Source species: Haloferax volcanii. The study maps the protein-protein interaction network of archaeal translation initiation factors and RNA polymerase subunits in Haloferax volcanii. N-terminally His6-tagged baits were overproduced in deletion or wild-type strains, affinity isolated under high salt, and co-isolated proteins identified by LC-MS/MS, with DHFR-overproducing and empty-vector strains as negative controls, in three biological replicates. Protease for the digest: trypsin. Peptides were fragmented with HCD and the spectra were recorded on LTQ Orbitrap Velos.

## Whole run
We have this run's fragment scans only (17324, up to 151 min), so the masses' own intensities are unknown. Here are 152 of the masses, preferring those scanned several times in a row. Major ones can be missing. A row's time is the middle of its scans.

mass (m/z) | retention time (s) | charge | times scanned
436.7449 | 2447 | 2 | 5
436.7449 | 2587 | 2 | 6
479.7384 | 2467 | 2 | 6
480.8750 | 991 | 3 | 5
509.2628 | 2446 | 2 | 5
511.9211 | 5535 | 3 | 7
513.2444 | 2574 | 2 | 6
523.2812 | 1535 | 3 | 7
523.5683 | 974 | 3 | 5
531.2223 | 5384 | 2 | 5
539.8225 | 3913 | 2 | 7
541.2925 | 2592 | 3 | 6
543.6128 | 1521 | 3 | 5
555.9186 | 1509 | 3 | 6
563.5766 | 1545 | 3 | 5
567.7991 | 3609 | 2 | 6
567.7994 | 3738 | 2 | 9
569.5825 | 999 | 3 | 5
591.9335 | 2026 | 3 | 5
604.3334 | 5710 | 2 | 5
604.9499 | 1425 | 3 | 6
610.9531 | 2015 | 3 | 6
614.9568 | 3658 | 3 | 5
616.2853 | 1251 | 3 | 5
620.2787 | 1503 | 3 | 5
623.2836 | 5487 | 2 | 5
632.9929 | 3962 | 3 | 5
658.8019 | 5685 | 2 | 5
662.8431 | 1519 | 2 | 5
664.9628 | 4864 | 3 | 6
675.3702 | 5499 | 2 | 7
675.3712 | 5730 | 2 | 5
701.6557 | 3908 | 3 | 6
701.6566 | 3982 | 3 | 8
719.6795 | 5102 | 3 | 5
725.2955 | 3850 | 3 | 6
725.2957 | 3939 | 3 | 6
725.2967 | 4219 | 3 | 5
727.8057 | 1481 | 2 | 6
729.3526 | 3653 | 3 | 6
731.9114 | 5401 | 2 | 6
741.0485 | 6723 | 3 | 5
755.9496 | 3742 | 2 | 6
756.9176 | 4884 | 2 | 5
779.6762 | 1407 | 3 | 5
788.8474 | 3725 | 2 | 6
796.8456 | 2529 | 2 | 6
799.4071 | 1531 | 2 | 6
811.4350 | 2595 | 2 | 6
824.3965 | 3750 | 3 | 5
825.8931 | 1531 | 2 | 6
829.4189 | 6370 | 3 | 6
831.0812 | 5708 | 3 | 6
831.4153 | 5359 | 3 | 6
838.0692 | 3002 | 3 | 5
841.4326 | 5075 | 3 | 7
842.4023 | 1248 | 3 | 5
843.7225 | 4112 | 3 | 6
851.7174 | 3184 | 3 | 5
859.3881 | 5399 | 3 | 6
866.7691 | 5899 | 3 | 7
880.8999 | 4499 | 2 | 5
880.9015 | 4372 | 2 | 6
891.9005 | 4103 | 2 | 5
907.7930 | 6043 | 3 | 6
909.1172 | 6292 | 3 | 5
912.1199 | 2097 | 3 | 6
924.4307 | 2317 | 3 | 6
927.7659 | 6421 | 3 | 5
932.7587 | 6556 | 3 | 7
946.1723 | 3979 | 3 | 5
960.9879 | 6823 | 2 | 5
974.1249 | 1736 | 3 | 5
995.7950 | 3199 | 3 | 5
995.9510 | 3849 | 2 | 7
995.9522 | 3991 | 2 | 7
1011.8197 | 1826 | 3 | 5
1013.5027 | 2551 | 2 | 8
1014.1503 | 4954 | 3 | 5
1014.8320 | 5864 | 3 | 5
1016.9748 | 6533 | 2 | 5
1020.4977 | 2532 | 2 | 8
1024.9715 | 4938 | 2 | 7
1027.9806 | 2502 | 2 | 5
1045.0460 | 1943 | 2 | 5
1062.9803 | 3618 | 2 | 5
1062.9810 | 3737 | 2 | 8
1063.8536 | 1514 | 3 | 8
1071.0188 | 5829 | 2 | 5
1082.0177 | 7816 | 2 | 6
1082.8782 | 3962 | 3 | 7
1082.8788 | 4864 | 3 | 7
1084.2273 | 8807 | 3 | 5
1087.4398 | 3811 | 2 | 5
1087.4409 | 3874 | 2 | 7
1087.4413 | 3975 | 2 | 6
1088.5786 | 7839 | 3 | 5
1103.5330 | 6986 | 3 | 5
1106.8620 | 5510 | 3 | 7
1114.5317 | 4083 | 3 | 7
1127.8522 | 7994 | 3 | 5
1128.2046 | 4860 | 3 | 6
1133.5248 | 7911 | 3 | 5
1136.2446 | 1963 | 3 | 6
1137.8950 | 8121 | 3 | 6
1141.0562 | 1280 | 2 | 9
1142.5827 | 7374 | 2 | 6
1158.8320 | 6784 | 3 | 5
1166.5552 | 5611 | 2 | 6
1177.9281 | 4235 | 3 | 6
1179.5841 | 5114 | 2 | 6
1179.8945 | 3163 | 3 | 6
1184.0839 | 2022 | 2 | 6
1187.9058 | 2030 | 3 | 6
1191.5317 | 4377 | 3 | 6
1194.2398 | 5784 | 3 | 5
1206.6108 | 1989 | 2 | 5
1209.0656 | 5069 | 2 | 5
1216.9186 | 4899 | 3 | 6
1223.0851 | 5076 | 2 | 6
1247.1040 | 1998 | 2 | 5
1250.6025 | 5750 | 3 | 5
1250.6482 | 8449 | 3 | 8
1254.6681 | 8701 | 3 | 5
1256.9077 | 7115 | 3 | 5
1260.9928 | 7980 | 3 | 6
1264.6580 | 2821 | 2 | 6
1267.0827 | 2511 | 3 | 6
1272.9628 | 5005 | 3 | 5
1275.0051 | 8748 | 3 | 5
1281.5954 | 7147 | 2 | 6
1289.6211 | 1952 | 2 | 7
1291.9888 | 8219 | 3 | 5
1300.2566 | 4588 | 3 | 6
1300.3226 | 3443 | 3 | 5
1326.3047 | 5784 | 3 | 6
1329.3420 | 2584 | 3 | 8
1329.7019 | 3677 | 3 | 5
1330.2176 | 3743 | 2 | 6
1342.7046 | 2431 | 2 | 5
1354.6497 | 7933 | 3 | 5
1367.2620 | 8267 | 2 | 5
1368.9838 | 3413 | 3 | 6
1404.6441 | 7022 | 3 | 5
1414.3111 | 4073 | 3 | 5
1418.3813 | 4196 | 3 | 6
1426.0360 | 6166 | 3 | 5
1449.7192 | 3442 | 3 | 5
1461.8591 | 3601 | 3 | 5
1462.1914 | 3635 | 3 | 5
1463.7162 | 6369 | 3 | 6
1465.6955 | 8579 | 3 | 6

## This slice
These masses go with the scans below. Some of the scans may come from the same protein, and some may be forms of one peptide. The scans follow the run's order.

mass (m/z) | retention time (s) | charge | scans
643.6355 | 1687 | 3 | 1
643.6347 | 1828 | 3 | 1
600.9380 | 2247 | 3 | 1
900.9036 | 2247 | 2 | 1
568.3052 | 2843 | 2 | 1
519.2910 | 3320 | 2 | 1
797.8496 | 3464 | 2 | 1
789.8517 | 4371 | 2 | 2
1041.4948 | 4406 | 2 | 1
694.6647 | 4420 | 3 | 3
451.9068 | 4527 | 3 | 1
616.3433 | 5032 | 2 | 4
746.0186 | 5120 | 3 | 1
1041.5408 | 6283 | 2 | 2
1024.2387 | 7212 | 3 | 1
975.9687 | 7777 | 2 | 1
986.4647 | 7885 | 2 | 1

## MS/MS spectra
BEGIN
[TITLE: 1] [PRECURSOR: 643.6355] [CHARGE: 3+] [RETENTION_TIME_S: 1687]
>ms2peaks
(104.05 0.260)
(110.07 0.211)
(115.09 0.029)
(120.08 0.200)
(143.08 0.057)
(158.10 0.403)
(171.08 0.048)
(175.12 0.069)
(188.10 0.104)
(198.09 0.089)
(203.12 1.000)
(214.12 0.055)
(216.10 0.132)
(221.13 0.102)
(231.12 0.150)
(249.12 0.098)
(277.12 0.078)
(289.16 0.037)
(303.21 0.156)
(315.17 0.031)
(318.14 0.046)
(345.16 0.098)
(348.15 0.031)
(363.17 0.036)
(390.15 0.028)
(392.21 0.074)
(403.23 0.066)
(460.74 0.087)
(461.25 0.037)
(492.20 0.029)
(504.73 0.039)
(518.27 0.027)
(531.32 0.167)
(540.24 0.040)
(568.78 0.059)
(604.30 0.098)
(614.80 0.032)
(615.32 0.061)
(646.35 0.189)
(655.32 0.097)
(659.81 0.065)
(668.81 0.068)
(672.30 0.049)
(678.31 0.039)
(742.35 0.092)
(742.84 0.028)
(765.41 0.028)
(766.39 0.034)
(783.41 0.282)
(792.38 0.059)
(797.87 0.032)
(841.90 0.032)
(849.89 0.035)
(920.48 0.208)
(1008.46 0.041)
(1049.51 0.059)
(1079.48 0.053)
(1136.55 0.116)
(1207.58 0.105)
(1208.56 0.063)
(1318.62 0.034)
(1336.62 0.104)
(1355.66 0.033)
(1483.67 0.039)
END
Assigned peaks: none
Match: not identified

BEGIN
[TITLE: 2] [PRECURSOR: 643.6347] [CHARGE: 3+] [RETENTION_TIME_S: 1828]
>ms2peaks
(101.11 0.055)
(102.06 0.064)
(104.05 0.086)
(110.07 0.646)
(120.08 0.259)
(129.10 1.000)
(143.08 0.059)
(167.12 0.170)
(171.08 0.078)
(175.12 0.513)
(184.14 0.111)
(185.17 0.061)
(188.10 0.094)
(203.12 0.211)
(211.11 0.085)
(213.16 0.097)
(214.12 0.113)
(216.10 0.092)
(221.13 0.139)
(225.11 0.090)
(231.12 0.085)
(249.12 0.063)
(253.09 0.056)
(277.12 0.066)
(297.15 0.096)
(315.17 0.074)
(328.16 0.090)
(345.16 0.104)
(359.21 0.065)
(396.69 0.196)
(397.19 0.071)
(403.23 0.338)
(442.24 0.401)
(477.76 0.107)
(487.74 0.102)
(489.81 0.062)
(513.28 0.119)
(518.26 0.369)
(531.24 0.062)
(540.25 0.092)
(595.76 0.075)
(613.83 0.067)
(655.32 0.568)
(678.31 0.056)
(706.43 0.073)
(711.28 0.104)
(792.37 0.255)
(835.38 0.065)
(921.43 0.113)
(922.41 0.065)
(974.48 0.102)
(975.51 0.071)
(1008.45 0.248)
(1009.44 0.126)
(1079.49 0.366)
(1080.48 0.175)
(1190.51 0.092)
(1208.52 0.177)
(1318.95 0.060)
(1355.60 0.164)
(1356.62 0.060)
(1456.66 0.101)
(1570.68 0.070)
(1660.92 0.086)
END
Assigned peaks: 101.11: a1, 102.06: Imm-E, 104.05: Imm-M, 110.07: Imm-H, 120.08: Imm-F, 175.12: y1, 188.10: internal-NT-28, 203.12: internal-MV-28, 214.12: internal-VN, 216.10: internal-NT, 221.13: internal-TF-28, 231.12: internal-MV, 249.12: internal-TF, 277.12: internal-FE, 328.16: y5^2, 345.16: internal-MVN, 359.21: b3, 396.69: y6^2, 403.23: y3, 518.26: y4, 531.24: y9-18^2, 540.25: y9^2, 595.76: y10-18^2, 655.32: y5, 678.31: y11^2, 792.37: y6, 835.38: y14^2, 1008.45: y8, 1079.49: y9, 1190.51: y10-18, 1208.52: y10, 1355.60: y11, 1456.66: y12, 1570.68: y13
Match: KMVNTFEASEHHDLDR - very strong, 99%
From: Anthranilate phosphoribosyltransferase (JK351_08275, A0A8T5CB29)

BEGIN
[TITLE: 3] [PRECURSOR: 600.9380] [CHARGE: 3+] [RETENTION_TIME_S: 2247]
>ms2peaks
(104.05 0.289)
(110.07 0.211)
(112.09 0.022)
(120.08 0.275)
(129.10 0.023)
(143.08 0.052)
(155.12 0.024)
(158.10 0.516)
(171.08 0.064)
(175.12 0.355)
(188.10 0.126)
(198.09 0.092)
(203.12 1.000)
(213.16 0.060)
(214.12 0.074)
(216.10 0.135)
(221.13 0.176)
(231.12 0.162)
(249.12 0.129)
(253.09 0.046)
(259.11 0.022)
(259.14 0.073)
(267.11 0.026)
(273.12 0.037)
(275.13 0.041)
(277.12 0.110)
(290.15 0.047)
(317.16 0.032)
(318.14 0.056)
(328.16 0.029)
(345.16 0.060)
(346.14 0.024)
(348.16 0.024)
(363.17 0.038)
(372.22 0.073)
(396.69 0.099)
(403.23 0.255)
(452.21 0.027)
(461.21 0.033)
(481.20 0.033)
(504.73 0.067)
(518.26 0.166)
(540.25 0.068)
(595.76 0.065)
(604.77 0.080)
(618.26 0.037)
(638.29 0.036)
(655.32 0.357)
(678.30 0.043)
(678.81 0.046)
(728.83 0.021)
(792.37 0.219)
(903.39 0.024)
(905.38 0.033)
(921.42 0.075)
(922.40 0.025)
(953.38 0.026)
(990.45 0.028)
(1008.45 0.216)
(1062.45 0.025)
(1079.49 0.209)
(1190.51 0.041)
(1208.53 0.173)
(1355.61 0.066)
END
Against scan 2, this peptide measures about 128.09 Da lighter. Shared peaks include scan 2's y6, y6^2, y8, y9, y9^2, y10, y11 and y11^2. Shifted by that mass: scan 2's b3 to 231.12 (b2 here).
Assigned peaks: 104.05: Imm-M, 110.07: Imm-H, 112.09: Imm-R-17, 120.08: Imm-F, 175.12: y1, 188.10: internal-NT-28, 198.09: internal-NT-18, 203.12: a2, 214.12: internal-VN, 216.10: internal-NT, 221.13: internal-TF-28, 231.12: b2, 249.12: internal-TF, 253.09: internal-HD, 259.11: internal-FE-18, 267.11: internal-EH, 273.12: y2-17, 275.13: internal-HH, 277.12: internal-FE, 290.15: y2, 317.16: a3, 328.16: y5^2, 345.16: b3, 363.17: internal-NTF, 396.69: y6^2, 403.23: y3, 452.21: y7-18^2, 461.21: y7^2, 481.20: internal-HDLD, 504.73: y8^2, 518.26: y4, 540.25: y9^2, 595.76: y10-18^2, 604.77: y10^2, 638.29: y5-17, 655.32: y5, 678.30: y11^2, 678.81: y11^2+i, 728.83: y12^2, 792.37: y6, 921.42: y7, 990.45: y8-18, 1008.45: y8, 1062.45: y9-17, 1079.49: y9, 1190.51: y10-18, 1208.53: y10, 1355.61: y11
Match: MVNTFEASEHHDLDR - very strong, 99%
From: Anthranilate phosphoribosyltransferase (JK351_08275, A0A8T5CB29)

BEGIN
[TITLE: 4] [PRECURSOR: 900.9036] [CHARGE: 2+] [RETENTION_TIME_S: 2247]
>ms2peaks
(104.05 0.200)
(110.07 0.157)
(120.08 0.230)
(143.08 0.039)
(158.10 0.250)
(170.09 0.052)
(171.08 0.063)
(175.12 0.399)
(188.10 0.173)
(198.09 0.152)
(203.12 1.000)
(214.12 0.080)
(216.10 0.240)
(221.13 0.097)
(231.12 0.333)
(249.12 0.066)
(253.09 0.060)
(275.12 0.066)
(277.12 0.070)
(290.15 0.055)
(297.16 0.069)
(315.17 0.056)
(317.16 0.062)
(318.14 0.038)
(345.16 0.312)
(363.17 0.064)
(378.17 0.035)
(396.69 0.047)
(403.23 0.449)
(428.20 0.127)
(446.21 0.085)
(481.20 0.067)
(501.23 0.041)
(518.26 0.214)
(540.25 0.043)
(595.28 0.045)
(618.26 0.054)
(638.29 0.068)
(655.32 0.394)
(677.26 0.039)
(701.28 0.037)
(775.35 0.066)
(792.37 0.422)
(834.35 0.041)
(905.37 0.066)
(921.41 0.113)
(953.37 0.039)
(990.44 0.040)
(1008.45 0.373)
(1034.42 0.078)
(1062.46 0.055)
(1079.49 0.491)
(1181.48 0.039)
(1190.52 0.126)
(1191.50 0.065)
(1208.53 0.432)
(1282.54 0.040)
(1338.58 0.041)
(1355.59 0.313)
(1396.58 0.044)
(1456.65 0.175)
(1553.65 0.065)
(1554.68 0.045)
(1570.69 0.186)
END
The same neutral mass as scan 3, in a different charge state and at about the same time. Shared peaks include that scan's y5, y6, y7, y8, y9, y9^2, y10 and y11.
Assigned peaks: 104.05: Imm-M, 110.07: Imm-H, 120.08: Imm-F, 175.12: y1, 188.10: internal-NT-28, 198.09: internal-NT-18, 203.12: a2, 214.12: internal-VN, 216.10: internal-NT, 221.13: internal-TF-28, 231.12: b2, 249.12: internal-TF, 253.09: internal-HD, 275.12: internal-HH, 277.12: internal-FE, 290.15: y2, 297.16: internal-VNT-18, 315.17: internal-VNT, 317.16: a3, 345.16: b3, 363.17: internal-NTF, 378.17: internal-TFE, 403.23: y3, 428.20: b4-18, 446.21: b4, 501.23: y4-17, 518.26: y4, 540.25: y9^2, 638.29: y5-17, 655.32: y5, 775.35: b7-18, 792.37: y6, 921.41: y7, 990.44: y8-18, 1008.45: y8, 1062.46: y9-17, 1079.49: y9, 1190.52: y10-18, 1191.50: y10-17, 1208.53: y10, 1355.59: y11, 1456.65: y12, 1570.69: y13
Match: MVNTFEASEHHDLDR - very strong, 99%
From: Anthranilate phosphoribosyltransferase (JK351_08275, A0A8T5CB29)

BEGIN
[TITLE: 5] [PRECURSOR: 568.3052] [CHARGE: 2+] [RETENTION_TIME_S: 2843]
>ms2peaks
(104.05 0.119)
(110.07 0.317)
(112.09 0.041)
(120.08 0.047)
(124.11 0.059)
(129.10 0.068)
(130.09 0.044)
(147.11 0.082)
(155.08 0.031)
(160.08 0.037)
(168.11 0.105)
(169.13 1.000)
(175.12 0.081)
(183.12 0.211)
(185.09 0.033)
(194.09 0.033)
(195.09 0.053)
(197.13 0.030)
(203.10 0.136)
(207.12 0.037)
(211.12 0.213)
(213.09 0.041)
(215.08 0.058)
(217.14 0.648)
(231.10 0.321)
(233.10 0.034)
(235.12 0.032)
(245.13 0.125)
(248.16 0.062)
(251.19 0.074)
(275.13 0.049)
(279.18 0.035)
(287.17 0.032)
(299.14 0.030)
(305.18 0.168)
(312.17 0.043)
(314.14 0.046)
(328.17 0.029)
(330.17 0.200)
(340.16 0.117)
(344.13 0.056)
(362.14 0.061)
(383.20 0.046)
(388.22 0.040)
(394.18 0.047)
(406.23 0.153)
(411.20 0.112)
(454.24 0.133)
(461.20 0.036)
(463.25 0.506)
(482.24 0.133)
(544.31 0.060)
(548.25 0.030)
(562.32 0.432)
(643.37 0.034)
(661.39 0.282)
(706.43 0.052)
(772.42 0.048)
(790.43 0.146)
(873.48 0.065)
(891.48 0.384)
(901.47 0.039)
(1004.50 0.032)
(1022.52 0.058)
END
Assigned peaks: 104.05: Imm-M, 129.10: y1-18, 130.09: y1-17, 147.11: y1, 203.10: internal-TE-28, 213.09: internal-TE-18, 215.08: internal-MT-18, 217.14: a2, 231.10: internal-TE, 233.10: internal-MT, 245.13: b2, 248.16: y2, 287.17: y3-18, 305.18: y3, 328.17: b3-18, 330.17: internal-TEV, 344.13: internal-MTE-18, 362.14: internal-MTE, 388.22: y4-18, 406.23: y4, 461.20: internal-MTEV, 463.25: y5, 544.31: y6-18, 562.32: y6, 661.39: y7, 772.42: y8-18, 790.43: y8, 891.48: y9, 1022.52: y10
Match: LMTEVVGTGTK - very strong, 99%
From: Anthranilate phosphoribosyltransferase (JK351_08275, A0A8T5CB29)

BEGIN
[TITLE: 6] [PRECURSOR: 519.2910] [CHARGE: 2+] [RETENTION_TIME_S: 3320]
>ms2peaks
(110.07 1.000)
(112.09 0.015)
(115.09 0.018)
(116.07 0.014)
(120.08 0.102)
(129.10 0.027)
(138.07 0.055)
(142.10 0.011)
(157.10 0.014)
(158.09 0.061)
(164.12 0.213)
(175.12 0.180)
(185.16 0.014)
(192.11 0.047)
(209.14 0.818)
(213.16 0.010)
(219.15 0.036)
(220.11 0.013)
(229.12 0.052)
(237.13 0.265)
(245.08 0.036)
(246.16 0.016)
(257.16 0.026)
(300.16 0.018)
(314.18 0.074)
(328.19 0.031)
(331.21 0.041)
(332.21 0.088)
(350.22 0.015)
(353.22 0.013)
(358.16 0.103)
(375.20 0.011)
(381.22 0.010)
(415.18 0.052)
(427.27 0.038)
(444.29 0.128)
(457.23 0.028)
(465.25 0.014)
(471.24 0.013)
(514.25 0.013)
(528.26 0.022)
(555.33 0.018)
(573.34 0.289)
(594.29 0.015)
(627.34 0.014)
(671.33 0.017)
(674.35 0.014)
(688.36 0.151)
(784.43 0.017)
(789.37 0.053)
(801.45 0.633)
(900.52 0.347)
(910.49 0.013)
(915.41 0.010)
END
Assigned peaks: 110.07: Imm-H, 112.09: Imm-R-17, 129.10: internal-GV-28, 157.10: internal-GV, 158.09: y1-17, 175.12: y1, 185.16: internal-VL-28, 209.14: a2, 213.16: internal-VL, 229.12: internal-LD, 237.13: b2, 245.08: internal-DE, 257.16: y2-17, 300.16: internal-ELG, 314.18: y3-17, 328.19: internal-VLD, 331.21: y3, 332.21: b3-18, 350.22: b3, 358.16: internal-LDE, 415.18: internal-DELG, 427.27: y4-17, 444.29: y4, 457.23: internal-VLDE, 471.24: internal-LDEL, 555.33: y5-18, 573.34: y5, 594.29: b5, 671.33: y6-17, 688.36: y6, 784.43: y7-17, 801.45: y7, 900.52: y8
Match: HVLDELGVR - very strong, 99%
From: Anthranilate phosphoribosyltransferase (JK351_08275, A0A8T5CB29)

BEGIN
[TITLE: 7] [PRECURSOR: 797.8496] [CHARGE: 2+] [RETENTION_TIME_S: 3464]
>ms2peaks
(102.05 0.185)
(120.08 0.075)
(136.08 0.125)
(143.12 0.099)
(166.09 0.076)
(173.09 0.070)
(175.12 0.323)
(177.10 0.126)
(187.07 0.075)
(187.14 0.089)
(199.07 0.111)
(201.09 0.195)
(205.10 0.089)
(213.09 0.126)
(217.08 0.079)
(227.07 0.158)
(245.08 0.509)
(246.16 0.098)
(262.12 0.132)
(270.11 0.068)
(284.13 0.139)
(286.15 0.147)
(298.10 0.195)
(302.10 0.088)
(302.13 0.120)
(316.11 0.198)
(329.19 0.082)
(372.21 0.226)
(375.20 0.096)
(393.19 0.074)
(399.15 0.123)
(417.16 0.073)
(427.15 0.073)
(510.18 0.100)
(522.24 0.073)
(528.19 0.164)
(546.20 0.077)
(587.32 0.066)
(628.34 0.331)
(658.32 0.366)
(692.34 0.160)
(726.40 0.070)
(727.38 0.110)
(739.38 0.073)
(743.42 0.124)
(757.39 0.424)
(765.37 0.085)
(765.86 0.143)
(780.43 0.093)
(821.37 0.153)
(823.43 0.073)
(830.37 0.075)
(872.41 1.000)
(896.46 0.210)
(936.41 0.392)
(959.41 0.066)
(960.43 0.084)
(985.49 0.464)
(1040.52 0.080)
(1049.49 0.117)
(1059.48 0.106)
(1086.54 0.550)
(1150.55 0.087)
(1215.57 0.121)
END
Assigned peaks: 102.05: a1, 175.12: y1, 217.08: a2, 227.07: b2-18, 245.08: b2, 246.16: y2, 284.13: internal-AET-18, 298.10: b3-18, 302.10: internal-DEG, 302.13: internal-AET, 316.11: b3, 329.19: y3-64, 393.19: y3, 417.16: internal-DAET, 427.15: b4-18, 522.24: y4, 528.19: b5-18, 546.20: b5, 628.34: y6-64, 692.34: y6, 757.39: y7-64, 821.37: y7, 872.41: y8-64, 936.41: y8, 985.49: y9-64, 1049.49: y9, 1086.54: y10-64, 1150.55: y10
Match: EDAETIDEGLEM(+15.99)AR - very strong, 99%
From: Anthranilate phosphoribosyltransferase (JK351_08275, A0A8T5CB29)

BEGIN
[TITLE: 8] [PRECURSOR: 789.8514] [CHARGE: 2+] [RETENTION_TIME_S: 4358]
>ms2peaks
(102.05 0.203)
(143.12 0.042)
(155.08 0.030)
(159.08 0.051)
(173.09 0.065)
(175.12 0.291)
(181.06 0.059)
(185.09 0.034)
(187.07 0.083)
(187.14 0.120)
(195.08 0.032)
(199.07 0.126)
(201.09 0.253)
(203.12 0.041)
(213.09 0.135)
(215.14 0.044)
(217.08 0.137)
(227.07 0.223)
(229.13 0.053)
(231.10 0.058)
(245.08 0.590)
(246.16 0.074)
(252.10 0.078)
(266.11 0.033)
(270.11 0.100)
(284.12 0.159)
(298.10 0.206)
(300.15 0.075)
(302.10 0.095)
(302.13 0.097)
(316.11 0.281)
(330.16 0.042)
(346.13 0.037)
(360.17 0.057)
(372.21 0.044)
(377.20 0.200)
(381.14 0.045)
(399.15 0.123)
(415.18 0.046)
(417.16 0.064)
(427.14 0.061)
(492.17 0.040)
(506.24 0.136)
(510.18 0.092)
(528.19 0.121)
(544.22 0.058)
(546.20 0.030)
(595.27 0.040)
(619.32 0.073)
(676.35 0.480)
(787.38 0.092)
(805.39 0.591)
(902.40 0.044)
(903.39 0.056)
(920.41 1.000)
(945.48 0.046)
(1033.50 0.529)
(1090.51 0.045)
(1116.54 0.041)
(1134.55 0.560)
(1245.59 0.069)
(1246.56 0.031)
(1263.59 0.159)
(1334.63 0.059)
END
Relative to scan 7, this peptide measures about 16.00 Da lighter. Shared peaks include that scan's b2, b3, b5, y1 and y2. Moved by the same mass: scan 7's y3 to 377.20, y4 to 506.24, y6 to 676.35, y7 to 805.39, y8 to 920.41.
Assigned peaks: 102.05: a1, 159.08: internal-DA-28, 173.09: internal-AE-28, 175.12: y1, 187.07: internal-DA, 187.14: internal-TI-28, 201.09: internal-AE, 213.09: internal-ET-18, 215.14: internal-TI, 217.08: a2, 227.07: b2-18, 229.13: y2-17, 231.10: internal-ET, 245.08: b2, 246.16: y2, 284.12: internal-AET-18, 298.10: b3-18, 300.15: internal-EGL, 302.10: internal-DEG, 302.13: internal-AET, 316.11: b3, 330.16: internal-TID, 360.17: y3-17, 377.20: y3, 415.18: internal-IDEG, 417.16: internal-DAET, 427.14: b4-18, 506.24: y4, 528.19: b5-18, 546.20: b5, 619.32: y5, 676.35: y6, 787.38: y7-18, 805.39: y7, 902.40: y8-18, 903.39: y8-17, 920.41: y8, 1033.50: y9, 1116.54: y10-18, 1134.55: y10, 1246.56: y11-17, 1263.59: y11, 1334.63: y12
Match: EDAETIDEGLEMAR - very strong, 99%
From: Anthranilate phosphoribosyltransferase (JK351_08275, A0A8T5CB29)

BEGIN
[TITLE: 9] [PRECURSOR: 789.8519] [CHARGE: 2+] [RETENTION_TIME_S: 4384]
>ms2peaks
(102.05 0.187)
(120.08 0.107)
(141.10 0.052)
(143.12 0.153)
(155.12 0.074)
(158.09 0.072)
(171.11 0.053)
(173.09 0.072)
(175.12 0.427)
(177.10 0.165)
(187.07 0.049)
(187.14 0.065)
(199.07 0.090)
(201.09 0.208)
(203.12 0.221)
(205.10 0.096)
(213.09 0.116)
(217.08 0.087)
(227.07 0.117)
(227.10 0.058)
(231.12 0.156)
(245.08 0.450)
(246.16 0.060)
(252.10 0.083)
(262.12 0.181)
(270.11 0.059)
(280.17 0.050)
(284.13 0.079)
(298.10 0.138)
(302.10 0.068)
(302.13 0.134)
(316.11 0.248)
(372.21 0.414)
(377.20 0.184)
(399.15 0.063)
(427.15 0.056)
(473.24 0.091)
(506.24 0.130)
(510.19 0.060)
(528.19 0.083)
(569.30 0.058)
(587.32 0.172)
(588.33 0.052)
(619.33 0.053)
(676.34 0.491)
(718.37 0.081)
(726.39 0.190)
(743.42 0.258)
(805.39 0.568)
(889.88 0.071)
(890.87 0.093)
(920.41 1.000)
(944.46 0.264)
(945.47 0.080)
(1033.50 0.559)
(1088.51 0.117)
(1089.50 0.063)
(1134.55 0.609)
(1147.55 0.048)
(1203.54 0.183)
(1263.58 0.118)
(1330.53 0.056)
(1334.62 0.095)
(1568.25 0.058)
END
The same precursor as scan 8 and at about the same time. Recurring here: that scan's y4, y6, y7, y8, y9, y10, y11 and y12.
Assigned peaks: 102.05: a1, 143.12: internal-GL-28, 158.09: y1-17, 171.11: internal-GL, 173.09: internal-AE-28, 175.12: y1, 187.07: internal-DA, 201.09: internal-AE, 217.08: a2, 227.07: b2-18, 245.08: b2, 246.16: y2, 284.13: internal-AET-18, 298.10: b3-18, 302.10: internal-DEG, 302.13: internal-AET, 316.11: b3, 377.20: y3, 427.15: b4-18, 506.24: y4, 528.19: b5-18, 676.34: y6, 805.39: y7, 920.41: y8, 1033.50: y9, 1134.55: y10, 1263.58: y11, 1334.62: y12
Match: EDAETIDEGLEMAR - very strong, 99%
From: Anthranilate phosphoribosyltransferase (JK351_08275, A0A8T5CB29)

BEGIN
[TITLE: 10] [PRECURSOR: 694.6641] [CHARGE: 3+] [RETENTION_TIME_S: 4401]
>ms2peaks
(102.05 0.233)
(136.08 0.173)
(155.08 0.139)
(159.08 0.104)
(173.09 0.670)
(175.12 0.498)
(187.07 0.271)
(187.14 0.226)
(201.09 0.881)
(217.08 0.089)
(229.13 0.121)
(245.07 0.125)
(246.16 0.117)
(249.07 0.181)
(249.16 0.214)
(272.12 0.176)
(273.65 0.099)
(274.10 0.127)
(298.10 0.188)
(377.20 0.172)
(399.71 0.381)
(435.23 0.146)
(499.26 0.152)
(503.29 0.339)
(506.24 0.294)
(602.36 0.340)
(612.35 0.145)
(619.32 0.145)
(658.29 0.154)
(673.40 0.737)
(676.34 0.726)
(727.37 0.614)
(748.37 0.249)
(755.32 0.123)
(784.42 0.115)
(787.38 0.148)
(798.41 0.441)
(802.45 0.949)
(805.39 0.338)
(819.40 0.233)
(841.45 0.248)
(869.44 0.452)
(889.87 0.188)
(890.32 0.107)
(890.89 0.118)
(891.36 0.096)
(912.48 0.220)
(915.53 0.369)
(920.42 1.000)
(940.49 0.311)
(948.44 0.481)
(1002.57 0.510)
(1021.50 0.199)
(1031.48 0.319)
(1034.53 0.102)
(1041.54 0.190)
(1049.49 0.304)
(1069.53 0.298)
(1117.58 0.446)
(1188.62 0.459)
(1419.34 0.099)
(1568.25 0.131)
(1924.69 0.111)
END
Compared with scan 9, the neutral mass is about 503.28 Da heavier. Recurring here: that scan's y1, y2, y3, y4, y6, y7 and y8. Shifted by that mass: that scan's b2 to 748.37 (b6 here), b3 to 819.40 (b7 here).
Assigned peaks: 102.05: Imm-E, 136.08: Imm-Y, 175.12: y1, 229.13: y2-17, 246.16: y2, 249.16: a2, 377.20: y3, 506.24: y4, 619.32: y5, 676.34: y6, 748.37: b6, 787.38: y7-18, 805.39: y7, 819.40: b7, 920.42: y8, 948.44: b8, 1021.50: a9, 1031.48: b9-18, 1049.49: b9
Match: IYAREDAETIDEGLEMAR - very strong, 99%
From: Anthranilate phosphoribosyltransferase (JK351_08275, A0A8T5CB29)

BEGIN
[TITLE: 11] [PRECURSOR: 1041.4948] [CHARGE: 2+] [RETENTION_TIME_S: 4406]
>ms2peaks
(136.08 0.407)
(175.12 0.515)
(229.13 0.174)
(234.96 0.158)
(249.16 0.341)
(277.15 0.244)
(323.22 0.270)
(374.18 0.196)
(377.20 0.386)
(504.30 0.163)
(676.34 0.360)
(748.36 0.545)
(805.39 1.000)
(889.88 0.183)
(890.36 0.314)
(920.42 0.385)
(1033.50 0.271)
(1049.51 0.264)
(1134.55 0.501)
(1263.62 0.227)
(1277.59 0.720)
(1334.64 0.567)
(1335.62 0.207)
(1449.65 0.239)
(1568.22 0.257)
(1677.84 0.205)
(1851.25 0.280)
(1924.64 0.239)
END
Same neutral mass as scan 10, at another charge and at about the same time. Shared peaks include that scan's b6, b9, y1, y3, y6, y7 and y8.
Assigned peaks: 136.08: Imm-Y, 175.12: y1, 229.13: y2-17, 249.16: a2, 277.15: b2, 377.20: y3, 504.30: b4, 676.34: y6, 748.36: b6, 805.39: y7, 920.42: y8, 1033.50: y9, 1049.51: b9, 1134.55: y10, 1277.59: b11, 1334.64: y12, 1449.65: y13
Match: IYAREDAETIDEGLEMAR - very strong, 99%
From: Anthranilate phosphoribosyltransferase (JK351_08275, A0A8T5CB29)

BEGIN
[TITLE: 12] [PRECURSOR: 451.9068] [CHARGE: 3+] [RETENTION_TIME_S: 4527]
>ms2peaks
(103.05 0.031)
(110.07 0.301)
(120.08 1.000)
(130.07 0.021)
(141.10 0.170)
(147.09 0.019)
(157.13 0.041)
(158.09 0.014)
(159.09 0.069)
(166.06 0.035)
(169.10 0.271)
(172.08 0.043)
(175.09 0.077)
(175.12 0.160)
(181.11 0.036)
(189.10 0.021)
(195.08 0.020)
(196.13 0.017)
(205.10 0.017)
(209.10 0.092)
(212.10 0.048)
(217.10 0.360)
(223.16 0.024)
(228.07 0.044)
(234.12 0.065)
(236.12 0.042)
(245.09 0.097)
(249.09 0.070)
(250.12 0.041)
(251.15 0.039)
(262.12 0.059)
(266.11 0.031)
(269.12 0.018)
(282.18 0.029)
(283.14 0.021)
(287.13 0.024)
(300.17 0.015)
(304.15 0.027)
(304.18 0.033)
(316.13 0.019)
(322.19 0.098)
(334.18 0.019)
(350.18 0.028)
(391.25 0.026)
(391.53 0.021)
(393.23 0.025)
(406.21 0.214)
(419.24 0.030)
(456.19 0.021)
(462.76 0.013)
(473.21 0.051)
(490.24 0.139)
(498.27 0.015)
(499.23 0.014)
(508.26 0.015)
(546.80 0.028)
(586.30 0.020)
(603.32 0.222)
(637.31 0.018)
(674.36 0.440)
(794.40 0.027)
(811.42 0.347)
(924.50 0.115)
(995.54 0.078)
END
Assigned peaks: 110.07: Imm-H, 120.08: Imm-F, 141.10: internal-PA-28, 158.09: y1-17, 159.09: Imm-W, 169.10: internal-PA, 175.12: y1, 181.11: internal-HA-28, 209.10: internal-HA, 212.10: internal-NP, 223.16: internal-IH-28, 234.12: a2, 245.09: b2-17, 251.15: internal-IH, 262.12: b2, 282.18: internal-PAI, 283.14: internal-NPA, 287.13: y2-17, 300.17: internal-LW, 316.13: internal-WE, 322.19: internal-AIH, 393.23: internal-AIHA, 406.21: y6^2, 419.24: internal-PAIH, 462.76: y7^2, 473.21: y3-17, 490.24: y3, 498.27: y8^2, 508.26: internal-HALW, 546.80: y9^2, 586.30: y4-17, 603.32: y4, 674.36: y5, 794.40: y6-17, 811.42: y6, 924.50: y7, 995.54: y8
Match: FNPAIHALWER - very strong, 99%
From: Anthranilate phosphoribosyltransferase (JK351_08275, A0A8T5CB29)

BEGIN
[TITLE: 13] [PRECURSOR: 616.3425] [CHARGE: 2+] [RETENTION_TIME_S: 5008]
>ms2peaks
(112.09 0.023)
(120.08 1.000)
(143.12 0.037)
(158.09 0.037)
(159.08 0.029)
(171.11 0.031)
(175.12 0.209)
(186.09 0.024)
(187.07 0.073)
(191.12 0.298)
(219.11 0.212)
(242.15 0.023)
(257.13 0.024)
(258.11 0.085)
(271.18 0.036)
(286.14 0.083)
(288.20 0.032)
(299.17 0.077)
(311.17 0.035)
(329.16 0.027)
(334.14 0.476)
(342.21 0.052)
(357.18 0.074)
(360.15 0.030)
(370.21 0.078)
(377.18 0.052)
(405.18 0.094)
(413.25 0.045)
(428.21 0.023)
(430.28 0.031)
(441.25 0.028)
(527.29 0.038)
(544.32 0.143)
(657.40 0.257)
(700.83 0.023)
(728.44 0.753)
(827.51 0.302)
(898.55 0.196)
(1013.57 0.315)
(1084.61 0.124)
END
Assigned peaks: 112.09: Imm-R-17, 120.08: Imm-F, 143.12: internal-AV-28, 158.09: y1-17, 159.08: internal-AD-28, 171.11: internal-AV, 175.12: y1, 186.09: internal-NA, 187.07: internal-AD, 191.12: a2, 219.11: b2, 242.15: internal-AVA, 257.13: internal-NAA, 258.11: internal-ADA, 271.18: y2-17, 286.14: internal-DAV, 288.20: y2, 299.17: internal-ALN, 334.14: b3, 342.21: y3-17, 357.18: internal-ADAV, 370.21: internal-ALNA, 377.18: a4, 405.18: b4, 413.25: y4-17, 430.28: y4, 527.29: y5-17, 544.32: y5, 657.40: y6, 728.44: y7, 827.51: y8, 898.55: y9, 1013.57: y10, 1084.61: y11
Match: FADAVALNAALR - very strong, 99%
From: Anthranilate phosphoribosyltransferase (JK351_08275, A0A8T5CB29)

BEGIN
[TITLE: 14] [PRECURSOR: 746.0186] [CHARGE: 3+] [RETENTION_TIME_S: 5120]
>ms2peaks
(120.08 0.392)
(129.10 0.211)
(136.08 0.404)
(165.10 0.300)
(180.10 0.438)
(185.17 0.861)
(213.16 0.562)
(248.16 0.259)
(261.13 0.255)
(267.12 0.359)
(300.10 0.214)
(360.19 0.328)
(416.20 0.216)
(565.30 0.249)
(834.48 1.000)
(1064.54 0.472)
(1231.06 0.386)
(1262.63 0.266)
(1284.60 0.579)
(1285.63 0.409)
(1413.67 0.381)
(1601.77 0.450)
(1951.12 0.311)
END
Assigned peaks: 120.08: Imm-F, 129.10: y1-18, 136.08: Imm-Y, 185.17: a2, 213.16: b2, 248.16: y2, 261.13: internal-LM(+15.99), 360.19: b3, 565.30: y5, 834.48: y7, 1064.54: y9, 1284.60: y11, 1413.67: y12
Match: VLM(+15.99)FQGMEGYDDIRPGYTK - strong, 85%
From: Anthranilate phosphoribosyltransferase (JK351_08275, A0A8T5CB29)

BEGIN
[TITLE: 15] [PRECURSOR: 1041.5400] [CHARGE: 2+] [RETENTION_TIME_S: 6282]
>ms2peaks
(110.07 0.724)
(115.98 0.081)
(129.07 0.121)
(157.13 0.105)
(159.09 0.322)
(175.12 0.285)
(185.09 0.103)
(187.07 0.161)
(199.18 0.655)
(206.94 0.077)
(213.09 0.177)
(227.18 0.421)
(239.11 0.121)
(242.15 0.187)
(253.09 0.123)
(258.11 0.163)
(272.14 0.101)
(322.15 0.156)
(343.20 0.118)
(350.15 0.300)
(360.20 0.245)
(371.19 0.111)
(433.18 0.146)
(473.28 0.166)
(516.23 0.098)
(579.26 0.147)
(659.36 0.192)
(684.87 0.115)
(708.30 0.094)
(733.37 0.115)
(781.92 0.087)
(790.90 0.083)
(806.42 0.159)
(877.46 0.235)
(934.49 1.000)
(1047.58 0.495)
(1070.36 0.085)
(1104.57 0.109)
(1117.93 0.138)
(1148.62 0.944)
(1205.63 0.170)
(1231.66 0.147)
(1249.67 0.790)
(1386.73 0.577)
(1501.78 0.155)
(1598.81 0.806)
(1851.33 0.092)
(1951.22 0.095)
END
Assigned peaks: 110.07: Imm-H, 129.07: internal-AG, 159.09: Imm-W, 175.12: y1, 185.09: internal-PD-28, 187.07: internal-GE, 199.18: a2, 213.09: internal-PD, 227.18: b2, 239.11: internal-HT, 242.15: internal-LAG, 253.09: internal-DH, 258.11: internal-AGE, 272.14: y2-17, 343.20: internal-TLGA, 350.15: internal-PDH, 360.20: y3, 473.28: y4, 659.36: y5, 684.87: y12-18^2, 790.90: y14-18^2, 806.42: y6, 934.49: y8, 1047.58: y9, 1148.62: y10, 1205.63: b12, 1231.66: y11-18, 1249.67: y11, 1386.73: y12, 1598.81: y14
Match: ILAGEPDHTTLGAFWLANR - very strong, 99%
From: Anthranilate phosphoribosyltransferase (JK351_08275, A0A8T5CB29)

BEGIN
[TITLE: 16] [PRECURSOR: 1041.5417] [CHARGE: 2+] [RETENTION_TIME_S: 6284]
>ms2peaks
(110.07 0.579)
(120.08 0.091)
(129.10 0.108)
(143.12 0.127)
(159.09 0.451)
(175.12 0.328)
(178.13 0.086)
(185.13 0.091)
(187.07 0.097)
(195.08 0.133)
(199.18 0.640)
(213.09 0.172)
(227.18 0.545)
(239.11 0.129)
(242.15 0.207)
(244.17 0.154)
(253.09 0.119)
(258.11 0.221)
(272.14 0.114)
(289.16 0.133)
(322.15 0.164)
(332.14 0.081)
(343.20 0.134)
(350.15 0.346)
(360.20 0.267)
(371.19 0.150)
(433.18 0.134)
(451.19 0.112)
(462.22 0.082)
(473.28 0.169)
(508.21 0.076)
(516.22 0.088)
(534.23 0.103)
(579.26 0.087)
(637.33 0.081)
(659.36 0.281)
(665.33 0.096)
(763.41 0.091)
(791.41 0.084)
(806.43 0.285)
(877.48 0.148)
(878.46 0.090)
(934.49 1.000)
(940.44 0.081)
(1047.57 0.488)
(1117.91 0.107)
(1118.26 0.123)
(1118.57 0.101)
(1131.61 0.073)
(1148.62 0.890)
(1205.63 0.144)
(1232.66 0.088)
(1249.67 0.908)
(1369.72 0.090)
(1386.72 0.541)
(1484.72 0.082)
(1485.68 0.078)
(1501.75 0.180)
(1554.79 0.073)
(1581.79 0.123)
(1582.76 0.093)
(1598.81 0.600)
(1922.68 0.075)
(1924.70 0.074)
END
The same precursor as scan 15 and at about the same time. The peaks in common include scan 15's y5, y6, y8, y9, y10, y11, y12 and y14.
Assigned peaks: 110.07: Imm-H, 120.08: Imm-F, 159.09: Imm-W, 175.12: y1, 185.13: internal-LA, 187.07: internal-GE, 199.18: a2, 213.09: internal-PD, 227.18: b2, 239.11: internal-HT, 242.15: internal-LAG, 253.09: internal-DH, 258.11: internal-AGE, 272.14: y2-17, 289.16: y2, 343.20: internal-TLGA, 350.15: internal-PDH, 360.20: y3, 371.19: internal-LAGE, 451.19: internal-PDHT, 462.22: internal-GAFW, 473.28: y4, 659.36: y5, 665.33: internal-PDHTTL, 806.43: y6, 877.48: y7, 934.49: y8, 1047.57: y9, 1131.61: y10-17, 1148.62: y10, 1205.63: b12, 1249.67: y11, 1386.72: y12, 1484.72: y13-17, 1501.75: y13, 1581.79: y14-17, 1598.81: y14
Match: ILAGEPDHTTLGAFWLANR - very strong, 99%
From: Anthranilate phosphoribosyltransferase (JK351_08275, A0A8T5CB29)

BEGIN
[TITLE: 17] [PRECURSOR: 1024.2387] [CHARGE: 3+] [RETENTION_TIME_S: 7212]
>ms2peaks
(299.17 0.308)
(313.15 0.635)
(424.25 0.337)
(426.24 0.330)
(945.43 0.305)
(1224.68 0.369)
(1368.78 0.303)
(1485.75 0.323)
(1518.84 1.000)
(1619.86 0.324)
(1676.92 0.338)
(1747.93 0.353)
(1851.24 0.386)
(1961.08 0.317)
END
Assigned peaks: 299.17: internal-GVAA, 313.15: b4-18, 426.24: b5-18, 1518.84: y14, 1619.86: y15, 1676.92: y16, 1747.93: y17, 1961.08: y20
Match: GTTAILGVAAGVVAAAAGTPVVVHSGDRVPTQK - weak, 60%
From: Anthranilate phosphoribosyltransferase (JK351_08275, A0A8T5CB29), if the peptide is right

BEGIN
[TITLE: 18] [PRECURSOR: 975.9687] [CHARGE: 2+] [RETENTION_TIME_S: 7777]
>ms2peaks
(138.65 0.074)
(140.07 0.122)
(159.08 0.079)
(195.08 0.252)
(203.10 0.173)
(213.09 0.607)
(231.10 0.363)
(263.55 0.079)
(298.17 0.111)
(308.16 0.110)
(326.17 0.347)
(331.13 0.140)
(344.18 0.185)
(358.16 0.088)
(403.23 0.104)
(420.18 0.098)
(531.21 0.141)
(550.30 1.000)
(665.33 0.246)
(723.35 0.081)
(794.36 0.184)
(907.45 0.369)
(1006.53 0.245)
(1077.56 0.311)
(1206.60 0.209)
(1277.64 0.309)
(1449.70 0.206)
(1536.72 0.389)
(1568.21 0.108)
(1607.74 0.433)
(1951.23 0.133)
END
Assigned peaks: 159.08: internal-AS, 203.10: a2, 213.09: b2-18, 231.10: b2, 326.17: b3-18, 331.13: internal-ASGD, 344.18: b3, 358.16: internal-LED, 420.18: y3-17, 550.30: y4, 665.33: y5, 794.36: y6, 907.45: y7, 1006.53: y8, 1077.56: y9, 1206.60: y10, 1277.64: y11, 1449.70: y13, 1536.72: y14, 1607.74: y15
Match: ETIASGDAEAVLEDLRDF - very strong, 99%
From: Anthranilate phosphoribosyltransferase (JK351_08275, A0A8T5CB29)

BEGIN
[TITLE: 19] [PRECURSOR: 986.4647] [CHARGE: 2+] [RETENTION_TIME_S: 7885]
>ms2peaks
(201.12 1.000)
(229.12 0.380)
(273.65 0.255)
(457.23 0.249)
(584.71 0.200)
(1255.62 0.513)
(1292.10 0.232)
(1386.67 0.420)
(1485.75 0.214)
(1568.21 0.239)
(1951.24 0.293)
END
Assigned peaks: 201.12: a2, 229.12: b2, 457.23: b4, 1255.62: y11, 1386.67: y12
Match: DILDEMGPYLYGGEMIR - strong, 90%
From: Cysteine desulfurase (sufS, D4GYV5)

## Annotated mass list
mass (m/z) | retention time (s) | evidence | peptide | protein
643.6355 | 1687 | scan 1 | unassigned | -
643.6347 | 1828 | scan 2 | KMVNTFEASEHHDLDR | Anthranilate phosphoribosyltransferase (A0A8T5CB29)
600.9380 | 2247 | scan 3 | MVNTFEASEHHDLDR | Anthranilate phosphoribosyltransferase (A0A8T5CB29)
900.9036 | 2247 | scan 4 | MVNTFEASEHHDLDR | Anthranilate phosphoribosyltransferase (A0A8T5CB29)
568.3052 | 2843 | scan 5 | LMTEVVGTGTK | Anthranilate phosphoribosyltransferase (A0A8T5CB29)
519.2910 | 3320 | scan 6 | HVLDELGVR | Anthranilate phosphoribosyltransferase (A0A8T5CB29)
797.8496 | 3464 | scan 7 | EDAETIDEGLEM(+15.99)AR | Anthranilate phosphoribosyltransferase (A0A8T5CB29)
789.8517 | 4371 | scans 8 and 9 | EDAETIDEGLEMAR | Anthranilate phosphoribosyltransferase (A0A8T5CB29)
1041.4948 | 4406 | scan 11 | IYAREDAETIDEGLEMAR | Anthranilate phosphoribosyltransferase (A0A8T5CB29)
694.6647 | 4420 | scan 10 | IYAREDAETIDEGLEMAR | Anthranilate phosphoribosyltransferase (A0A8T5CB29)
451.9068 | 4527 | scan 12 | FNPAIHALWER | Anthranilate phosphoribosyltransferase (A0A8T5CB29)
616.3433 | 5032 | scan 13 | FADAVALNAALR | Anthranilate phosphoribosyltransferase (A0A8T5CB29)
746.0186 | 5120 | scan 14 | VLM(+15.99)FQGMEGYDDIRPGYTK | Anthranilate phosphoribosyltransferase (A0A8T5CB29)
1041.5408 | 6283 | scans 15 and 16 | ILAGEPDHTTLGAFWLANR | Anthranilate phosphoribosyltransferase (A0A8T5CB29)
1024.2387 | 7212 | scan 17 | GTTAILGVAAGVVAAAAGTPVVVHSGDRVPTQK (uncertain) | Anthranilate phosphoribosyltransferase (A0A8T5CB29), if the peptide is right
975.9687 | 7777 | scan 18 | ETIASGDAEAVLEDLRDF | Anthranilate phosphoribosyltransferase (A0A8T5CB29)
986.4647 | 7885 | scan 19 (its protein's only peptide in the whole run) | DILDEMGPYLYGGEMIR | sufS (rests on one peptide)

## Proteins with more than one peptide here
- Scans 2, 3, 4, 5, 6, 7, 8, 9, 10, 11, 12, 13, 14, 15, 16 and 18: 11 peptides of Anthranilate phosphoribosyltransferase (JK351_08275, A0A8T5CB29). These scans cover residues 16-26, 43-61, 139-147, 172-182, 219-253 and 313-360 of its 360 residues. Scan 17 may belong here too.